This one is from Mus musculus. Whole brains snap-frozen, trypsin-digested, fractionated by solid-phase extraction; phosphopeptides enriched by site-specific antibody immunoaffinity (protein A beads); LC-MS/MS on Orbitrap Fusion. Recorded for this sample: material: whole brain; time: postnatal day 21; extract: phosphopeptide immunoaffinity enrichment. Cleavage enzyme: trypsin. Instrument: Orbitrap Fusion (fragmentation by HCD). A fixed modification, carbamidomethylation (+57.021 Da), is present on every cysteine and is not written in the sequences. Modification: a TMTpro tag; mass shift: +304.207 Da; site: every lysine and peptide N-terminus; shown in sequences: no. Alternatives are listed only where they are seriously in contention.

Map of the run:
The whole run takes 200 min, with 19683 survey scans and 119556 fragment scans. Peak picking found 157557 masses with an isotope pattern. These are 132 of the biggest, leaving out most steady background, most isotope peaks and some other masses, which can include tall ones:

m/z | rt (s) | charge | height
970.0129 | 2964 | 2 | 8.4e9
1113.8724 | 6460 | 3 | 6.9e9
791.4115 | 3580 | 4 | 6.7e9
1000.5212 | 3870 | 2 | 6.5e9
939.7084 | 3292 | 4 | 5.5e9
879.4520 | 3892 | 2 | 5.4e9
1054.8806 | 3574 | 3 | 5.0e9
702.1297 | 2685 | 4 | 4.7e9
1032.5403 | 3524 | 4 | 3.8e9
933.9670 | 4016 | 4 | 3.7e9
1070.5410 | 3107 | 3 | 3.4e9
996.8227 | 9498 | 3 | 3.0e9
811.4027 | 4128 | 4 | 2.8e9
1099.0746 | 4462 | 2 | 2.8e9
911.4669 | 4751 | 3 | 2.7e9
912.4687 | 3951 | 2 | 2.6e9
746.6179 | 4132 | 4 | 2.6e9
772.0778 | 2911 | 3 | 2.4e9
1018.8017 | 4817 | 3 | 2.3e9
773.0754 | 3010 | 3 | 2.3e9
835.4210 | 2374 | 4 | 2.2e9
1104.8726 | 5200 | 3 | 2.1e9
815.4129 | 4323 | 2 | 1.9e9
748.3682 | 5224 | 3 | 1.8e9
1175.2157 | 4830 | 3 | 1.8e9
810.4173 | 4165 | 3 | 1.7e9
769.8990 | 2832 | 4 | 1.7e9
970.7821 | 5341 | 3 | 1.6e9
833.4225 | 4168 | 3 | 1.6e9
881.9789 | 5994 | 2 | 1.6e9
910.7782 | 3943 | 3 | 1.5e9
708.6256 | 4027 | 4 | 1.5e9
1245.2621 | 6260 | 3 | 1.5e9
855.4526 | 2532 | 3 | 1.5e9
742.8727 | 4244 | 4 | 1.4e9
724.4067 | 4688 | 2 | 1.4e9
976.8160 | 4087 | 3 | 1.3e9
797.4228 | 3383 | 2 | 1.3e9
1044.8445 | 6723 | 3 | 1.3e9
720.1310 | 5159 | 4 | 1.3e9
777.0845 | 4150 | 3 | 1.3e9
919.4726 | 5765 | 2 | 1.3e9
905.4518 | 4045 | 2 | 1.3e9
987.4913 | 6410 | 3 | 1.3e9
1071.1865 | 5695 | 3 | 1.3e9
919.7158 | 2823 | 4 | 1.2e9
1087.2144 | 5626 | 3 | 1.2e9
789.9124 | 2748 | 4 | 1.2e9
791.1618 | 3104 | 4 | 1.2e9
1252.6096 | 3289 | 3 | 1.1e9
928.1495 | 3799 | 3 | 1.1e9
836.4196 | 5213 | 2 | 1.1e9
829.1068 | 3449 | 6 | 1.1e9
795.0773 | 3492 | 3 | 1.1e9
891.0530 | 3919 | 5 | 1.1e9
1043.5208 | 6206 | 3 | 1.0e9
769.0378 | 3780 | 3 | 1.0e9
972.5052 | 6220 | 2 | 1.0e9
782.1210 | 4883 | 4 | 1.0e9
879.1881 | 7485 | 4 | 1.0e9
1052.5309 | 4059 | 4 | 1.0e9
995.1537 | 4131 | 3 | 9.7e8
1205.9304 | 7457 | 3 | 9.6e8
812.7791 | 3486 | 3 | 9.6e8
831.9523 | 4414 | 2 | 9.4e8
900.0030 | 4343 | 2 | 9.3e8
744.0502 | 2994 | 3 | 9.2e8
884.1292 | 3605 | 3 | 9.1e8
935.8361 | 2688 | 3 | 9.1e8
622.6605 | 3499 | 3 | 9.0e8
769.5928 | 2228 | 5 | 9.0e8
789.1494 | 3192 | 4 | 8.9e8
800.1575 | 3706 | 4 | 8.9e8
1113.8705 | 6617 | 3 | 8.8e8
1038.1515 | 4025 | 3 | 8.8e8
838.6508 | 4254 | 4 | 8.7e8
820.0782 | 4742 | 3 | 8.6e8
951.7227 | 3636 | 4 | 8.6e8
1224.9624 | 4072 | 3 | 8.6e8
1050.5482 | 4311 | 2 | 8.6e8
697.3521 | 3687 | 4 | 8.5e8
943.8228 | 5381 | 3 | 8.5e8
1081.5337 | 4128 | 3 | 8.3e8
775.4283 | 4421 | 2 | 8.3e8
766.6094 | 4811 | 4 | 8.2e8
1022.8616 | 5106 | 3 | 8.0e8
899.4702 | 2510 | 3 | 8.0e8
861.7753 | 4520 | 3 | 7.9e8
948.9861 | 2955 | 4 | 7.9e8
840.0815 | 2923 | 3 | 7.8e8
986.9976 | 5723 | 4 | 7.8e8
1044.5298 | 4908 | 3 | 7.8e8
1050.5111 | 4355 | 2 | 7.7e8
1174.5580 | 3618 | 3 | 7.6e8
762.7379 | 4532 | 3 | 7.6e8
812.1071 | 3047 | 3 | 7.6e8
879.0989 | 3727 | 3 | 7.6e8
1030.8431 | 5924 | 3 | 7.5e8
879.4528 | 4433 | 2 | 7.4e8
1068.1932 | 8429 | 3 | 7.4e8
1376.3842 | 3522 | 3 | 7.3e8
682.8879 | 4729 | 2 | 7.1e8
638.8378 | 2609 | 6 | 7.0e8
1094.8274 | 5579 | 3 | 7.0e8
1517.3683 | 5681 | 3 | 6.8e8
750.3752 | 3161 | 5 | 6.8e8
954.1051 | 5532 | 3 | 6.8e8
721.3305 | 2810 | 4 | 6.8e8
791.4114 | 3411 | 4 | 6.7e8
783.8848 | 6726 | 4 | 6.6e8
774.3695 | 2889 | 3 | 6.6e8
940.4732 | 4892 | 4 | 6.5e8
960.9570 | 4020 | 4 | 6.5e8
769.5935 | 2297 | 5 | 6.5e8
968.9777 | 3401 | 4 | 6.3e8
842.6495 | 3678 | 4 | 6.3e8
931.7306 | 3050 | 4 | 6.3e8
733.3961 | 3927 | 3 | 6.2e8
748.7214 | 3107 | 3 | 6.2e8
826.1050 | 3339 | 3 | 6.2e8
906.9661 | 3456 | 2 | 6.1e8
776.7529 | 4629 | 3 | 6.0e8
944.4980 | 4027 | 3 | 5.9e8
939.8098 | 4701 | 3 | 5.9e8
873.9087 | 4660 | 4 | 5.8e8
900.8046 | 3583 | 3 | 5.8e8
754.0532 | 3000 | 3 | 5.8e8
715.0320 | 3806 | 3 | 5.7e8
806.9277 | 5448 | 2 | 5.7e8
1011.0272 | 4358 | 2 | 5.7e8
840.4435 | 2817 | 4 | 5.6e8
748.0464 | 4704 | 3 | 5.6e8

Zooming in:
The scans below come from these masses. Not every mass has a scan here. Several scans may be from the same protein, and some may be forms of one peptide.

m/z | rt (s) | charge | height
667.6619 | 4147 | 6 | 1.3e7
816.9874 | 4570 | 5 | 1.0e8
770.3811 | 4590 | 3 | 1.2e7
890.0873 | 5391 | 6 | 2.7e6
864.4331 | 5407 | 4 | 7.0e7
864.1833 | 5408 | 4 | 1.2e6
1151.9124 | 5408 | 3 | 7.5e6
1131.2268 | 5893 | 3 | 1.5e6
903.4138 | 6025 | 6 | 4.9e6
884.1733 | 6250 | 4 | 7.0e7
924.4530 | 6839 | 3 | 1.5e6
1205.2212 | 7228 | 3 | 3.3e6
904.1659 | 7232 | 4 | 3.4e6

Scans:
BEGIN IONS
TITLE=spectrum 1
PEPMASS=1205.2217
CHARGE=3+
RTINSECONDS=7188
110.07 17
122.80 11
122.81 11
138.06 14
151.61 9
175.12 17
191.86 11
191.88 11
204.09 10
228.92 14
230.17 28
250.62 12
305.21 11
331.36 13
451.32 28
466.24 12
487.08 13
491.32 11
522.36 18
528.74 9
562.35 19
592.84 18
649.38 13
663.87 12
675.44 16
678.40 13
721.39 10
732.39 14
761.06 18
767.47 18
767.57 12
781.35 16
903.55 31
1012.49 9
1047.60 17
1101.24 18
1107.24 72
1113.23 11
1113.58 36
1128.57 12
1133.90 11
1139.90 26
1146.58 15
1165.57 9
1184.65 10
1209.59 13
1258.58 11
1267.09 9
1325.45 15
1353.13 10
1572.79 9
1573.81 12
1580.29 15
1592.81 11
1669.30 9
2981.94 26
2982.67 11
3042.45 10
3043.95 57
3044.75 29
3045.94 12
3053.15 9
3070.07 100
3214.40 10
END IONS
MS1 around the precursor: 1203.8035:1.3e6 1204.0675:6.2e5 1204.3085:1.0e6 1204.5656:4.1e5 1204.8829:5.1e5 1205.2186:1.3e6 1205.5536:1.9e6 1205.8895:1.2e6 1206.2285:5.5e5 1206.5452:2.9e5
Peak labels: {"175.12": "y1+", "466.24": "y4+", "781.35": "y7+", "663.87": "y9++", "721.39": "y10++", "562.35": "b3+", "675.44": "b4+", "903.55": "b6+", "1047.60": "b8+", "1184.65": "b9+", "592.84": "b9++", "649.38": "b10++", "110.07": "imm. H", "305.21": "tag ion"}
Suggested sequence: GSIILDSGHLSTAS(ph)S(ph)S(ph)DDLKGEEGSFR
Conf.: 0.15
Could also be: GSIILDSGHLS(ph)TASS(ph)S(ph)DDLKGEEGSFR [0.15]; GSIILDSGHLS(ph)TAS(ph)SS(ph)DDLKGEEGSFR [0.10]; GSIILDSGHLST(ph)ASS(ph)S(ph)DDLKGEEGSFR [0.10]; something else [0.50]
The site of the modification is ambiguous.
Protein: Unconventional myosin-XVIIIa (Myo18a, Q9JMH9), if the peptide is right

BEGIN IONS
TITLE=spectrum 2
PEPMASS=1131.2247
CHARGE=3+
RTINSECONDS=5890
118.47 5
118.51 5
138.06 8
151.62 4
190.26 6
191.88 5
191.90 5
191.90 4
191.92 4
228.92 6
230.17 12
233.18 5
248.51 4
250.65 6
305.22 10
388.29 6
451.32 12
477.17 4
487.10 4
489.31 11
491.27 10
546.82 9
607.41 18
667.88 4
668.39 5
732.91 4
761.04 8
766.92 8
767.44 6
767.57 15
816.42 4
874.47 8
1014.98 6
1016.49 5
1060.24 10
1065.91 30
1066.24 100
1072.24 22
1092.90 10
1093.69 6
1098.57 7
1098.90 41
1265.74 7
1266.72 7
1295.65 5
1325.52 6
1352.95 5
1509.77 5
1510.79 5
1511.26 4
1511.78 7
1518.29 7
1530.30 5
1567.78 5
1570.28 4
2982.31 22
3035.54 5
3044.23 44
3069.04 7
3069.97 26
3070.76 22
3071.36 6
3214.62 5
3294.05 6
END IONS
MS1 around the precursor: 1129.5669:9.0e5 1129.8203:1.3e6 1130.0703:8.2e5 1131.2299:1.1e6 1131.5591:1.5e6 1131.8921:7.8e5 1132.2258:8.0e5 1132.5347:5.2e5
Peak labels: {"451.32": "y1+", "607.41": "y3+", "489.31": "y6++", "546.82": "y7++", "667.88": "y9++", "1093.69": "b4+", "1265.74": "b6+", "766.92": "y11-H3PO4++", "1014.98": "y15-H3PO4++", "1098.57": "precursor-H3PO4+++", "305.22": "tag ion", "668.39": "y9++ isotope"}
Suggested sequence: NKLEGDS(ph)DVDS(ph)ELEDRVDGVK
Conf.: 0.90
Could also be: none found
Protein: Unconventional myosin-XVIIIa (Myo18a, Q9JMH9)

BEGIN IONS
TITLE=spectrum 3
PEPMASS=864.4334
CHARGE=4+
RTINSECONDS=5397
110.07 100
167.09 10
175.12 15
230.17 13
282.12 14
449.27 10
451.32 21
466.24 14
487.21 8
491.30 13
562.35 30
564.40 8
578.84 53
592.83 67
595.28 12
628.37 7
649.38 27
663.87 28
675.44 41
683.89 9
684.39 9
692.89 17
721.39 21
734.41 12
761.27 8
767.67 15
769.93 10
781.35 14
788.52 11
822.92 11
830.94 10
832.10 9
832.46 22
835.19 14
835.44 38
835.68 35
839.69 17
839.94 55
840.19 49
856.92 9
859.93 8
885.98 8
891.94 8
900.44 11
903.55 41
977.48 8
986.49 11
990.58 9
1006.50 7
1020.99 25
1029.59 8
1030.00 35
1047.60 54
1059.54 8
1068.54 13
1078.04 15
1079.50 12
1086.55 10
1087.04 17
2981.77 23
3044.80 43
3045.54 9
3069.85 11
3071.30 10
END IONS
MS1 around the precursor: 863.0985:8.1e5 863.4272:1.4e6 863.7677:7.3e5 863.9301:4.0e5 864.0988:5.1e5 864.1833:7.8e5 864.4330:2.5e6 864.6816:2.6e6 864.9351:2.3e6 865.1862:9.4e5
Peak labels: {"175.12": "y1+", "466.24": "y4+", "595.28": "y5+", "781.35": "y7+", "663.87": "y9++", "721.39": "y10++", "449.27": "b2+", "562.35": "b3+", "675.44": "b4+", "788.52": "b5+", "903.55": "b6+", "990.58": "b7+", "1047.60": "b8+", "592.83": "b9++", "649.38": "b10++", "692.89": "b11++", "856.92": "y13-H3PO4++", "900.44": "y14-H3PO4++", "986.49": "y16-H3PO4++", "1030.00": "y17-H3PO4++", "1086.55": "y18-H3PO4++", "1029.59": "b8-H2O+", "683.89": "b11-H2O++", "734.41": "b12-H2O++", "769.93": "b13-H2O++", "839.69": "precursor-H3PO4++++", "859.93": "precursor-NH3++++", "282.12": "internal SGH", "110.07": "imm. H", "684.39": "b11-H2O++ isotope", "839.94": "precursor-H3PO4++++ isotope", "840.19": "precursor-H3PO4++++ 2nd isotope", "1087.04": "y18-H3PO4++ isotope"}
Suggested sequence: GSIILDSGHLSTASSS(ph)DDLKGEEGSFR selected as M+1
Conf.: 0.35
Could also be: GSIILDSGHLSTASS(ph)SDDLKGEEGSFR selected as M+1 [0.30]; GSIILDSGHLST(ph)ASSSDDLKGEEGSFR selected as M+1 [0.20]; GSIILDSGHLSTAS(ph)SSDDLKGEEGSFR selected as M+1 [0.10]
The site of the modification is ambiguous.
Protein: Unconventional myosin-XVIIIa (Myo18a, Q9JMH9)

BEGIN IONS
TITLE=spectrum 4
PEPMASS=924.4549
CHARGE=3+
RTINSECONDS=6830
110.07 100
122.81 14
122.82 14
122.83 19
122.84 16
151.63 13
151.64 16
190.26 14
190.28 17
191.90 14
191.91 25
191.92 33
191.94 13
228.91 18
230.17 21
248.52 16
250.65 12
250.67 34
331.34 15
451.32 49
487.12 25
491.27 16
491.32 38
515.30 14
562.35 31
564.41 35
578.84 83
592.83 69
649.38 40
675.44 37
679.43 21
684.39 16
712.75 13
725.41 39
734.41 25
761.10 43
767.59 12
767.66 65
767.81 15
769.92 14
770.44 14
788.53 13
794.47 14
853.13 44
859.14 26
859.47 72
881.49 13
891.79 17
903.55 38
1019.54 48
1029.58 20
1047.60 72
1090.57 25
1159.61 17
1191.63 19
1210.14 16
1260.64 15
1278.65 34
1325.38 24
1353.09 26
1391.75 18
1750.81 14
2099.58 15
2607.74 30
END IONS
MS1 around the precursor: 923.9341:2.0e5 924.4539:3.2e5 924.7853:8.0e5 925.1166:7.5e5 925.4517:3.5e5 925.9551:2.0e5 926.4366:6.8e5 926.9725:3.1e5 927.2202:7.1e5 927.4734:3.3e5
Peak labels: {"451.32": "y1+", "564.41": "y2+", "679.43": "y3+", "794.47": "y4+", "881.49": "y5+", "562.35": "b3+", "675.44": "b4+", "788.53": "b5+", "903.55": "b6+", "1047.60": "b8+", "592.83": "b9++", "649.38": "b10++", "1029.58": "b8-H2O+", "734.41": "b12-H3PO4++", "769.92": "b13-H3PO4++", "891.79": "precursor-H3PO4+++", "110.07": "imm. H"}
Suggested sequence: GSIILDSGHLST(ph)ASS(ph)SDDLK
Conf.: 0.35
Could also be: GSIILDSGHLS(ph)TASS(ph)SDDLK [0.20]; GSIILDSGHLST(ph)AS(ph)SSDDLK [0.20]; GSIILDSGHLS(ph)TAS(ph)SSDDLK [0.15]
The site of the modification is ambiguous.
Protein: Unconventional myosin-XVIIIa (Myo18a, Q9JMH9)

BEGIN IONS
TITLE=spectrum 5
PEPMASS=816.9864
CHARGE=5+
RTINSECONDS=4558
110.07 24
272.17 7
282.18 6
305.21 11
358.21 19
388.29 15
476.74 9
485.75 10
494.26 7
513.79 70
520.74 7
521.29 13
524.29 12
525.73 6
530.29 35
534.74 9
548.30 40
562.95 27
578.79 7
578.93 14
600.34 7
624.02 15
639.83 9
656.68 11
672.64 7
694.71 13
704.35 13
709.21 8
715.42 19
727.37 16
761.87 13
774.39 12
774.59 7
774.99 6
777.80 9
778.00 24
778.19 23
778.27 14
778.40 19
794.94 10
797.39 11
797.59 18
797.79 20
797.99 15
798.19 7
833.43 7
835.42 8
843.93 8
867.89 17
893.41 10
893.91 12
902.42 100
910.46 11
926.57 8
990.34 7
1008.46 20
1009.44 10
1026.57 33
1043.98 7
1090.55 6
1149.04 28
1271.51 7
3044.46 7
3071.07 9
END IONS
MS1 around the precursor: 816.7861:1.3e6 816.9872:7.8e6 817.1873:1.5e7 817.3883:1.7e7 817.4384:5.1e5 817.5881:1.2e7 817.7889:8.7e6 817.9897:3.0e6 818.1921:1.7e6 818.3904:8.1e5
Peak labels: {"272.17": "y2+", "715.42": "y6+", "358.21": "y6++", "1026.57": "y9+", "513.79": "y9++", "639.83": "y11++", "704.35": "y12++", "761.87": "y13++", "534.74": "b7++", "843.93": "b9++", "562.95": "b9+++", "656.68": "b12+++", "1090.55": "b14++", "727.37": "b14+++", "902.42": "y16-H3PO4++", "1008.46": "y18-H3PO4++", "1043.98": "y19-H3PO4++", "1149.04": "y21-H3PO4++", "548.30": "b3-H3PO4+", "833.43": "b6-H3PO4+", "485.75": "b7-H3PO4++", "525.73": "b7-H2O++", "578.79": "b8-H3PO4++", "794.94": "b9-H3PO4++", "835.42": "b9-NH3++", "797.39": "precursor-H3PO4^5", "282.18": "internal PLA", "494.26": "internal PLAPD", "110.07": "imm. H", "305.21": "tag ion", "797.59": "precursor-H3PO4^5 isotope", "797.79": "precursor-H3PO4^5 2nd isotope", "797.99": "precursor-H3PO4^5 3rd isotope"}
Suggested sequence: SSS(ph)PTSHWKPLAPDPS(ph)DDEHDPVDSISRPR
Conf.: 0.55
Could also be: S(ph)SSPTSHWKPLAPDPS(ph)DDEHDPVDSISRPR [0.15]; SS(ph)SPTSHWKPLAPDPS(ph)DDEHDPVDSISRPR [0.15]; something else [0.15]
The site of the modification is ambiguous.
Protein: Unconventional myosin-XVIIIa (Myo18a, Q9JMH9)

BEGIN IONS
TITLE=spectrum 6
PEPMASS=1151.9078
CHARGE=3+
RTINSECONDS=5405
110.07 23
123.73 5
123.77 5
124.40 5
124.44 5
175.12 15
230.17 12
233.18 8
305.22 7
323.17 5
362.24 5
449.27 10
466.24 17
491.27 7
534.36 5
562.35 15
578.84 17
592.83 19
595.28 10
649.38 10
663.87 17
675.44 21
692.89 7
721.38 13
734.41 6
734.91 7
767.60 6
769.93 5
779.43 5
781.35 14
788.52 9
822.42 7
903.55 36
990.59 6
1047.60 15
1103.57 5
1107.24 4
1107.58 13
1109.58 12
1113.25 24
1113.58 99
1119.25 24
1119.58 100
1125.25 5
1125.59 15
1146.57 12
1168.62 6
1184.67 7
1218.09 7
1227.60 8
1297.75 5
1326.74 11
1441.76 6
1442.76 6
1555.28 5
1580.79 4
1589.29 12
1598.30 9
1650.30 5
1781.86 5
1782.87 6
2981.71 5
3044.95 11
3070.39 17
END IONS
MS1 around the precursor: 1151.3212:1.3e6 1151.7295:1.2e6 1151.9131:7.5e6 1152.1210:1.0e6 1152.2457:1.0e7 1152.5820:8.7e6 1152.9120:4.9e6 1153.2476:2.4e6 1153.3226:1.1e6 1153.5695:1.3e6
Peak labels: {"175.12": "y1+", "466.24": "y4+", "595.28": "y5+", "781.35": "y7+", "1326.74": "y9+", "663.87": "y9++", "1441.76": "y10+", "721.38": "y10++", "822.42": "y12++", "362.24": "b1+", "449.27": "b2+", "562.35": "b3+", "675.44": "b4+", "788.52": "b5+", "903.55": "b6+", "990.59": "b7+", "1047.60": "b8+", "1184.67": "b9+", "592.83": "b9++", "1297.75": "b10+", "649.38": "b10++", "692.89": "b11++", "734.41": "b12-H3PO4++", "769.93": "b13-H3PO4++", "534.36": "a3+", "1119.25": "precursor-H3PO4+++", "110.07": "imm. H", "305.22": "tag ion", "734.91": "b12-H3PO4++ isotope", "1442.76": "y10+ isotope"}
Suggested sequence: GSIILDSGHLST(ph)ASSSDDLKGEEGSFR
Conf.: 0.90
Could also be: GSIILDSGHLS(ph)TASSSDDLKGEEGSFR [0.05]
The site of the modification is ambiguous.
Protein: Unconventional myosin-XVIIIa (Myo18a, Q9JMH9)

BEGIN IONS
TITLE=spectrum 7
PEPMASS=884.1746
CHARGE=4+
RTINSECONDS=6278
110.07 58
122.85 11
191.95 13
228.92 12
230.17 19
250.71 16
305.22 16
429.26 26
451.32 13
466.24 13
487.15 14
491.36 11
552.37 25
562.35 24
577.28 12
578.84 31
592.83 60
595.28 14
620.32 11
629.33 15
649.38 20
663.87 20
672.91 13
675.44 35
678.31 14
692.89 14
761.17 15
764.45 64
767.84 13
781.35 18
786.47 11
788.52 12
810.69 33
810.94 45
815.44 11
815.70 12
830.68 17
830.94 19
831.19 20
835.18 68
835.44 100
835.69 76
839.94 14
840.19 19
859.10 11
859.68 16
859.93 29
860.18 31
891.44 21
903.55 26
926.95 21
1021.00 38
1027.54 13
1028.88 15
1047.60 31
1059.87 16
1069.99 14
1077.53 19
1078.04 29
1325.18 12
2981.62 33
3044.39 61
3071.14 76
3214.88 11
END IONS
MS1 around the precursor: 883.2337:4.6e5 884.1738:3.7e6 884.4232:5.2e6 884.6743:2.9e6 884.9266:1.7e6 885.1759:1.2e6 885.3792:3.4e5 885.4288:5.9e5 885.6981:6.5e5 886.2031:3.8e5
Peak labels: {"466.24": "y4+", "595.28": "y5+", "781.35": "y7+", "663.87": "y9++", "562.35": "b3+", "675.44": "b4+", "788.52": "b5+", "903.55": "b6+", "1047.60": "b8+", "592.83": "b9++", "649.38": "b10++", "692.89": "b11++", "1069.99": "y17-H3PO4++", "859.68": "precursor-H3PO4++++", "110.07": "imm. H", "305.22": "tag ion", "859.93": "precursor-H3PO4++++ isotope", "860.18": "precursor-H3PO4++++ 2nd isotope"}
Suggested sequence: GSIILDSGHLSTASS(ph)S(ph)DDLKGEEGSFR
Conf.: 0.25
Could also be: GSIILDSGHLSTAS(ph)S(ph)SDDLKGEEGSFR [0.20]; GSIILDSGHLSTAS(ph)SS(ph)DDLKGEEGSFR [0.20]; GSIILDSGHLST(ph)ASSS(ph)DDLKGEEGSFR [0.05]; something else [0.30]
The site of the modification is ambiguous.
Protein: Unconventional myosin-XVIIIa (Myo18a, Q9JMH9), if the peptide is right

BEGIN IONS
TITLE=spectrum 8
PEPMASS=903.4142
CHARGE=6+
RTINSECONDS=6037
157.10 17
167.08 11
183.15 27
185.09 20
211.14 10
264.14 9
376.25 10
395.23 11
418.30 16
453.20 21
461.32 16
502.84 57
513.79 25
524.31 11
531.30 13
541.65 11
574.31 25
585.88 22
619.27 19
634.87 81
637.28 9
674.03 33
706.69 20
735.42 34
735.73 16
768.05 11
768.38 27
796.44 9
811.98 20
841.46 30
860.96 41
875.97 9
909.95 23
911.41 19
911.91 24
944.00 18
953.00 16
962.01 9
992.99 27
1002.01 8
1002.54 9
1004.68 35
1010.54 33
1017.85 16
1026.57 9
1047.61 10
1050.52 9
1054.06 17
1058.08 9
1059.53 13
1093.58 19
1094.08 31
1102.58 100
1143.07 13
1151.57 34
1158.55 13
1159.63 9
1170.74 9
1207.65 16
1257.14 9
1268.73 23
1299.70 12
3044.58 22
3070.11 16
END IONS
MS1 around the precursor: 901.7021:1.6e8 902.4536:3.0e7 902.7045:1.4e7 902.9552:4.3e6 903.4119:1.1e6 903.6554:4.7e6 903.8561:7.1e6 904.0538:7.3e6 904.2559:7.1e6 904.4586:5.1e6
Peak labels: {"1026.57": "y9+", "513.79": "y9++", "911.41": "y16++", "376.25": "b1+", "911.91": "y16++ isotope"}
Suggested sequence: APS(ph)DDGS(ph)LKS(ph)SS(ph)PTSHWKPLAPDPSDDEHDPVDSISRPR
Conf.: 0.10
Could also be: APS(ph)DDGS(ph)LKSS(ph)S(ph)PTSHWKPLAPDPSDDEHDPVDSISRPR [0.10]; APS(ph)DDGSLKS(ph)S(ph)S(ph)PTSHWKPLAPDPSDDEHDPVDSISRPR [0.05]; APSDDGS(ph)LKSS(ph)S(ph)PTS(ph)HWKPLAPDPSDDEHDPVDSISRPR [0.05]; something else [0.70]
The site of the modification is ambiguous.
Protein: Unconventional myosin-XVIIIa (Myo18a, Q9JMH9), if the peptide is right

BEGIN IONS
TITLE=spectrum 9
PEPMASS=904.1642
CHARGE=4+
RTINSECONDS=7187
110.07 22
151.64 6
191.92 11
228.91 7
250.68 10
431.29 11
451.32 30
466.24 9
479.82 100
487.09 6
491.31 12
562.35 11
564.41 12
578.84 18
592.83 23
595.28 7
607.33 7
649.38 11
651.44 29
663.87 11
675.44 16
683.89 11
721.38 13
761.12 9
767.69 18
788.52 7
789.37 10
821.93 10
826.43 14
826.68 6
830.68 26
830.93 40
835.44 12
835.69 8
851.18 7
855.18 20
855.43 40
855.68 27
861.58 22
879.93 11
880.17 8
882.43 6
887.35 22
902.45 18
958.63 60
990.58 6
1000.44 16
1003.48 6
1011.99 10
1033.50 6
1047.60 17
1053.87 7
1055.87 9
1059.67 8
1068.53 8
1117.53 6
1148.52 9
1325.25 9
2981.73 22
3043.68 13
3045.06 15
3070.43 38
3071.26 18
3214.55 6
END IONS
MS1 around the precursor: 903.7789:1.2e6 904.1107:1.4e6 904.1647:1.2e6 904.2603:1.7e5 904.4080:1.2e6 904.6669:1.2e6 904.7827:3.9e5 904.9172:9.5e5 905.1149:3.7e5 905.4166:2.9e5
Peak labels: {"466.24": "y4+", "595.28": "y5+", "607.33": "y8++", "663.87": "y9++", "721.38": "y10++", "562.35": "b3+", "675.44": "b4+", "788.52": "b5+", "990.58": "b7+", "1047.60": "b8+", "592.83": "b9++", "649.38": "b10++", "683.89": "b11-H3PO4++", "110.07": "imm. H"}
Suggested sequence: GSIILDSGHLS(ph)TAS(ph)S(ph)SDDLKGEEGSFR
Conf.: 0.25
Could also be: GSIILDSGHLS(ph)TASS(ph)S(ph)DDLKGEEGSFR [0.20]; GSIILDSGHLS(ph)TAS(ph)SS(ph)DDLKGEEGSFR [0.20]; GSIILDSGHLS(ph)T(ph)ASS(ph)SDDLKGEEGSFR [0.10]; something else [0.25]
The site of the modification is ambiguous.
Protein: Unconventional myosin-XVIIIa (Myo18a, Q9JMH9), if the peptide is right

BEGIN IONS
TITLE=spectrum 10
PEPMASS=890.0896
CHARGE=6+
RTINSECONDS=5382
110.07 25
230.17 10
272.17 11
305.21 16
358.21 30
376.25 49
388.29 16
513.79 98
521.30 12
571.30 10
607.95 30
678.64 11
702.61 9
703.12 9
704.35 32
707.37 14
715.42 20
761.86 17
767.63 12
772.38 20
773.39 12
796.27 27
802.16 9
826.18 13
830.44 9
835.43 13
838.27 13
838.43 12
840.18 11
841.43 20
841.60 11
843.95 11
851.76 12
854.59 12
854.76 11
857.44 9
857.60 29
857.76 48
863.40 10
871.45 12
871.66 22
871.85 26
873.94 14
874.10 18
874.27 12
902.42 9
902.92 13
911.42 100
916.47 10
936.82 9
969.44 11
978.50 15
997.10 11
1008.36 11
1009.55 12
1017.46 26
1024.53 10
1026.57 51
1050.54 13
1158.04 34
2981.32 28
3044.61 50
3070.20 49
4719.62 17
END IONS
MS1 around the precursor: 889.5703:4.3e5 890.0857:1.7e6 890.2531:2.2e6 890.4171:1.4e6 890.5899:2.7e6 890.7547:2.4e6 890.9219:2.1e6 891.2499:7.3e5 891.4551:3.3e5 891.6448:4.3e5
Peak labels: {"272.17": "y2+", "715.42": "y6+", "358.21": "y6++", "830.44": "y7+", "1026.57": "y9+", "513.79": "y9++", "571.30": "y10++", "704.35": "y12++", "761.86": "y13++", "911.42": "y16++", "607.95": "y16+++", "1017.46": "y18++", "678.64": "y18+++", "1158.04": "y21++", "916.47": "y22+++", "978.50": "y23+++", "376.25": "b1+", "1009.55": "y9-NH3+", "902.42": "y16-H2O++", "902.92": "y16-NH3++", "110.07": "imm. H", "305.21": "tag ion"}
Suggested sequence: APS(ph)DDGS(ph)LKSSS(ph)PTSHWKPLAPDPSDDEHDPVDSISRPR
Conf.: 0.15
Could also be: APS(ph)DDGSLKSSS(ph)PTS(ph)HWKPLAPDPSDDEHDPVDSISRPR [0.15]; APS(ph)DDGSLKSS(ph)S(ph)PTSHWKPLAPDPSDDEHDPVDSISRPR [0.10]; APS(ph)DDGSLKS(ph)SS(ph)PTSHWKPLAPDPSDDEHDPVDSISRPR [0.10]; something else [0.50]
The site of the modification is ambiguous.
Protein: Unconventional myosin-XVIIIa (Myo18a, Q9JMH9), if the peptide is right

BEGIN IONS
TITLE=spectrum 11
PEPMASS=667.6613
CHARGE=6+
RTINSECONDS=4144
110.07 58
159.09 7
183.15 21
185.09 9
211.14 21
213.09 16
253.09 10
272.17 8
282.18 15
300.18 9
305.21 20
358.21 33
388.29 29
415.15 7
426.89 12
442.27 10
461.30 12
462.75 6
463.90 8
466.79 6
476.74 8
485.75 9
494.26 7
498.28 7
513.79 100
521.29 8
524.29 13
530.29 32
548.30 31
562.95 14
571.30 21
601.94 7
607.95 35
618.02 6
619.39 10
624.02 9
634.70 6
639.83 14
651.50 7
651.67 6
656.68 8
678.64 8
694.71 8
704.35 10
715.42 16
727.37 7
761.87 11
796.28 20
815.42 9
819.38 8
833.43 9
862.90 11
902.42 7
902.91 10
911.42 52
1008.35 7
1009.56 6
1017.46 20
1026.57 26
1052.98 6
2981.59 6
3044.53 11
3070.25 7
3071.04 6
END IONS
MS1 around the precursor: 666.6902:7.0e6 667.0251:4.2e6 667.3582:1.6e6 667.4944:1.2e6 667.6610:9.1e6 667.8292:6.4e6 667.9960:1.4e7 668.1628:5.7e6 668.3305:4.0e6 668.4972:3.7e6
Peak labels: {"272.17": "y2+", "715.42": "y6+", "358.21": "y6++", "1026.57": "y9+", "513.79": "y9++", "571.30": "y10++", "639.83": "y11++", "426.89": "y11+++", "704.35": "y12++", "761.87": "y13++", "819.38": "y14++", "862.90": "y15++", "911.42": "y16++", "607.95": "y16+++", "1017.46": "y18++", "678.64": "y18+++", "1052.98": "y19++", "562.95": "b9+++", "656.68": "b12+++", "727.37": "b14+++", "498.28": "y4-NH3+", "902.42": "y16-H2O++", "902.91": "y16-NH3++", "548.30": "b3-H3PO4+", "833.43": "b6-H3PO4+", "485.75": "b7-H3PO4++", "183.15": "internal PL-CO", "185.09": "internal PS", "211.14": "internal PL", "213.09": "internal PD", "253.09": "internal HD", "282.18": "internal PLA", "415.15": "internal DPSD", "494.26": "internal PLAPD", "619.39": "internal WK", "110.07": "imm. H", "159.09": "imm. W", "305.21": "tag ion"}
Suggested sequence: SSS(ph)PTSHWKPLAPDPSDDEHDPVDSISRPR
Conf.: 0.50
Could also be: S(ph)SSPTSHWKPLAPDPSDDEHDPVDSISRPR [0.25]; SS(ph)SPTSHWKPLAPDPSDDEHDPVDSISRPR [0.15]
The site of the modification is ambiguous.
Protein: Unconventional myosin-XVIIIa (Myo18a, Q9JMH9)

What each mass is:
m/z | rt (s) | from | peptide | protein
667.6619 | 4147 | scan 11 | SSS(ph)PTSHWKPLAPDPSDDEHDPVDSISRPR (site uncertain) | Myo18a
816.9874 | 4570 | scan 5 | SSS(ph)PTSHWKPLAPDPS(ph)DDEHDPVDSISRPR (site uncertain) | Myo18a
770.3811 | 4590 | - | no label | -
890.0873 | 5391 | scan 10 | APS(ph)DDGS(ph)LKSSS(ph)PTSHWKPLAPDPSDDEHDPVDSISRPR (only a guess) | Myo18a, if the peptide is right
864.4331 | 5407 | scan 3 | GSIILDSGHLSTASSS(ph)DDLKGEEGSFR selected as M+1 (site uncertain) | Myo18a
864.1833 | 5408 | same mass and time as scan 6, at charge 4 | GSIILDSGHLST(ph)ASSSDDLKGEEGSFR (site uncertain) | Myo18a
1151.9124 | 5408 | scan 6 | GSIILDSGHLST(ph)ASSSDDLKGEEGSFR (site uncertain) | Myo18a
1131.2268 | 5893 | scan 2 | NKLEGDS(ph)DVDS(ph)ELEDRVDGVK | Myo18a
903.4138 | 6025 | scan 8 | APS(ph)DDGS(ph)LKS(ph)SS(ph)PTSHWKPLAPDPSDDEHDPVDSISRPR (only a guess) | Myo18a, if the peptide is right
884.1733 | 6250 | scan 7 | GSIILDSGHLSTASS(ph)S(ph)DDLKGEEGSFR (only a guess) | Myo18a, if the peptide is right
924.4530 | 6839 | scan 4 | GSIILDSGHLST(ph)ASS(ph)SDDLK (site uncertain) | Myo18a
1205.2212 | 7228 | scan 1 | GSIILDSGHLSTAS(ph)S(ph)S(ph)DDLKGEEGSFR (only a guess) | Myo18a, if the peptide is right
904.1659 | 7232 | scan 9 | GSIILDSGHLS(ph)TAS(ph)S(ph)SDDLKGEEGSFR (only a guess) | Myo18a, if the peptide is right

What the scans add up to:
- Scans 2, 3, 4, 5, 6 and 11: 4 peptides of Unconventional myosin-XVIIIa (Myo18a, Q9JMH9). These scans cover residues 88-114, 1960-1980 and 2001-2030 of its 2050 residues. Scans 1, 7, 8, 9 and 10 may belong here too.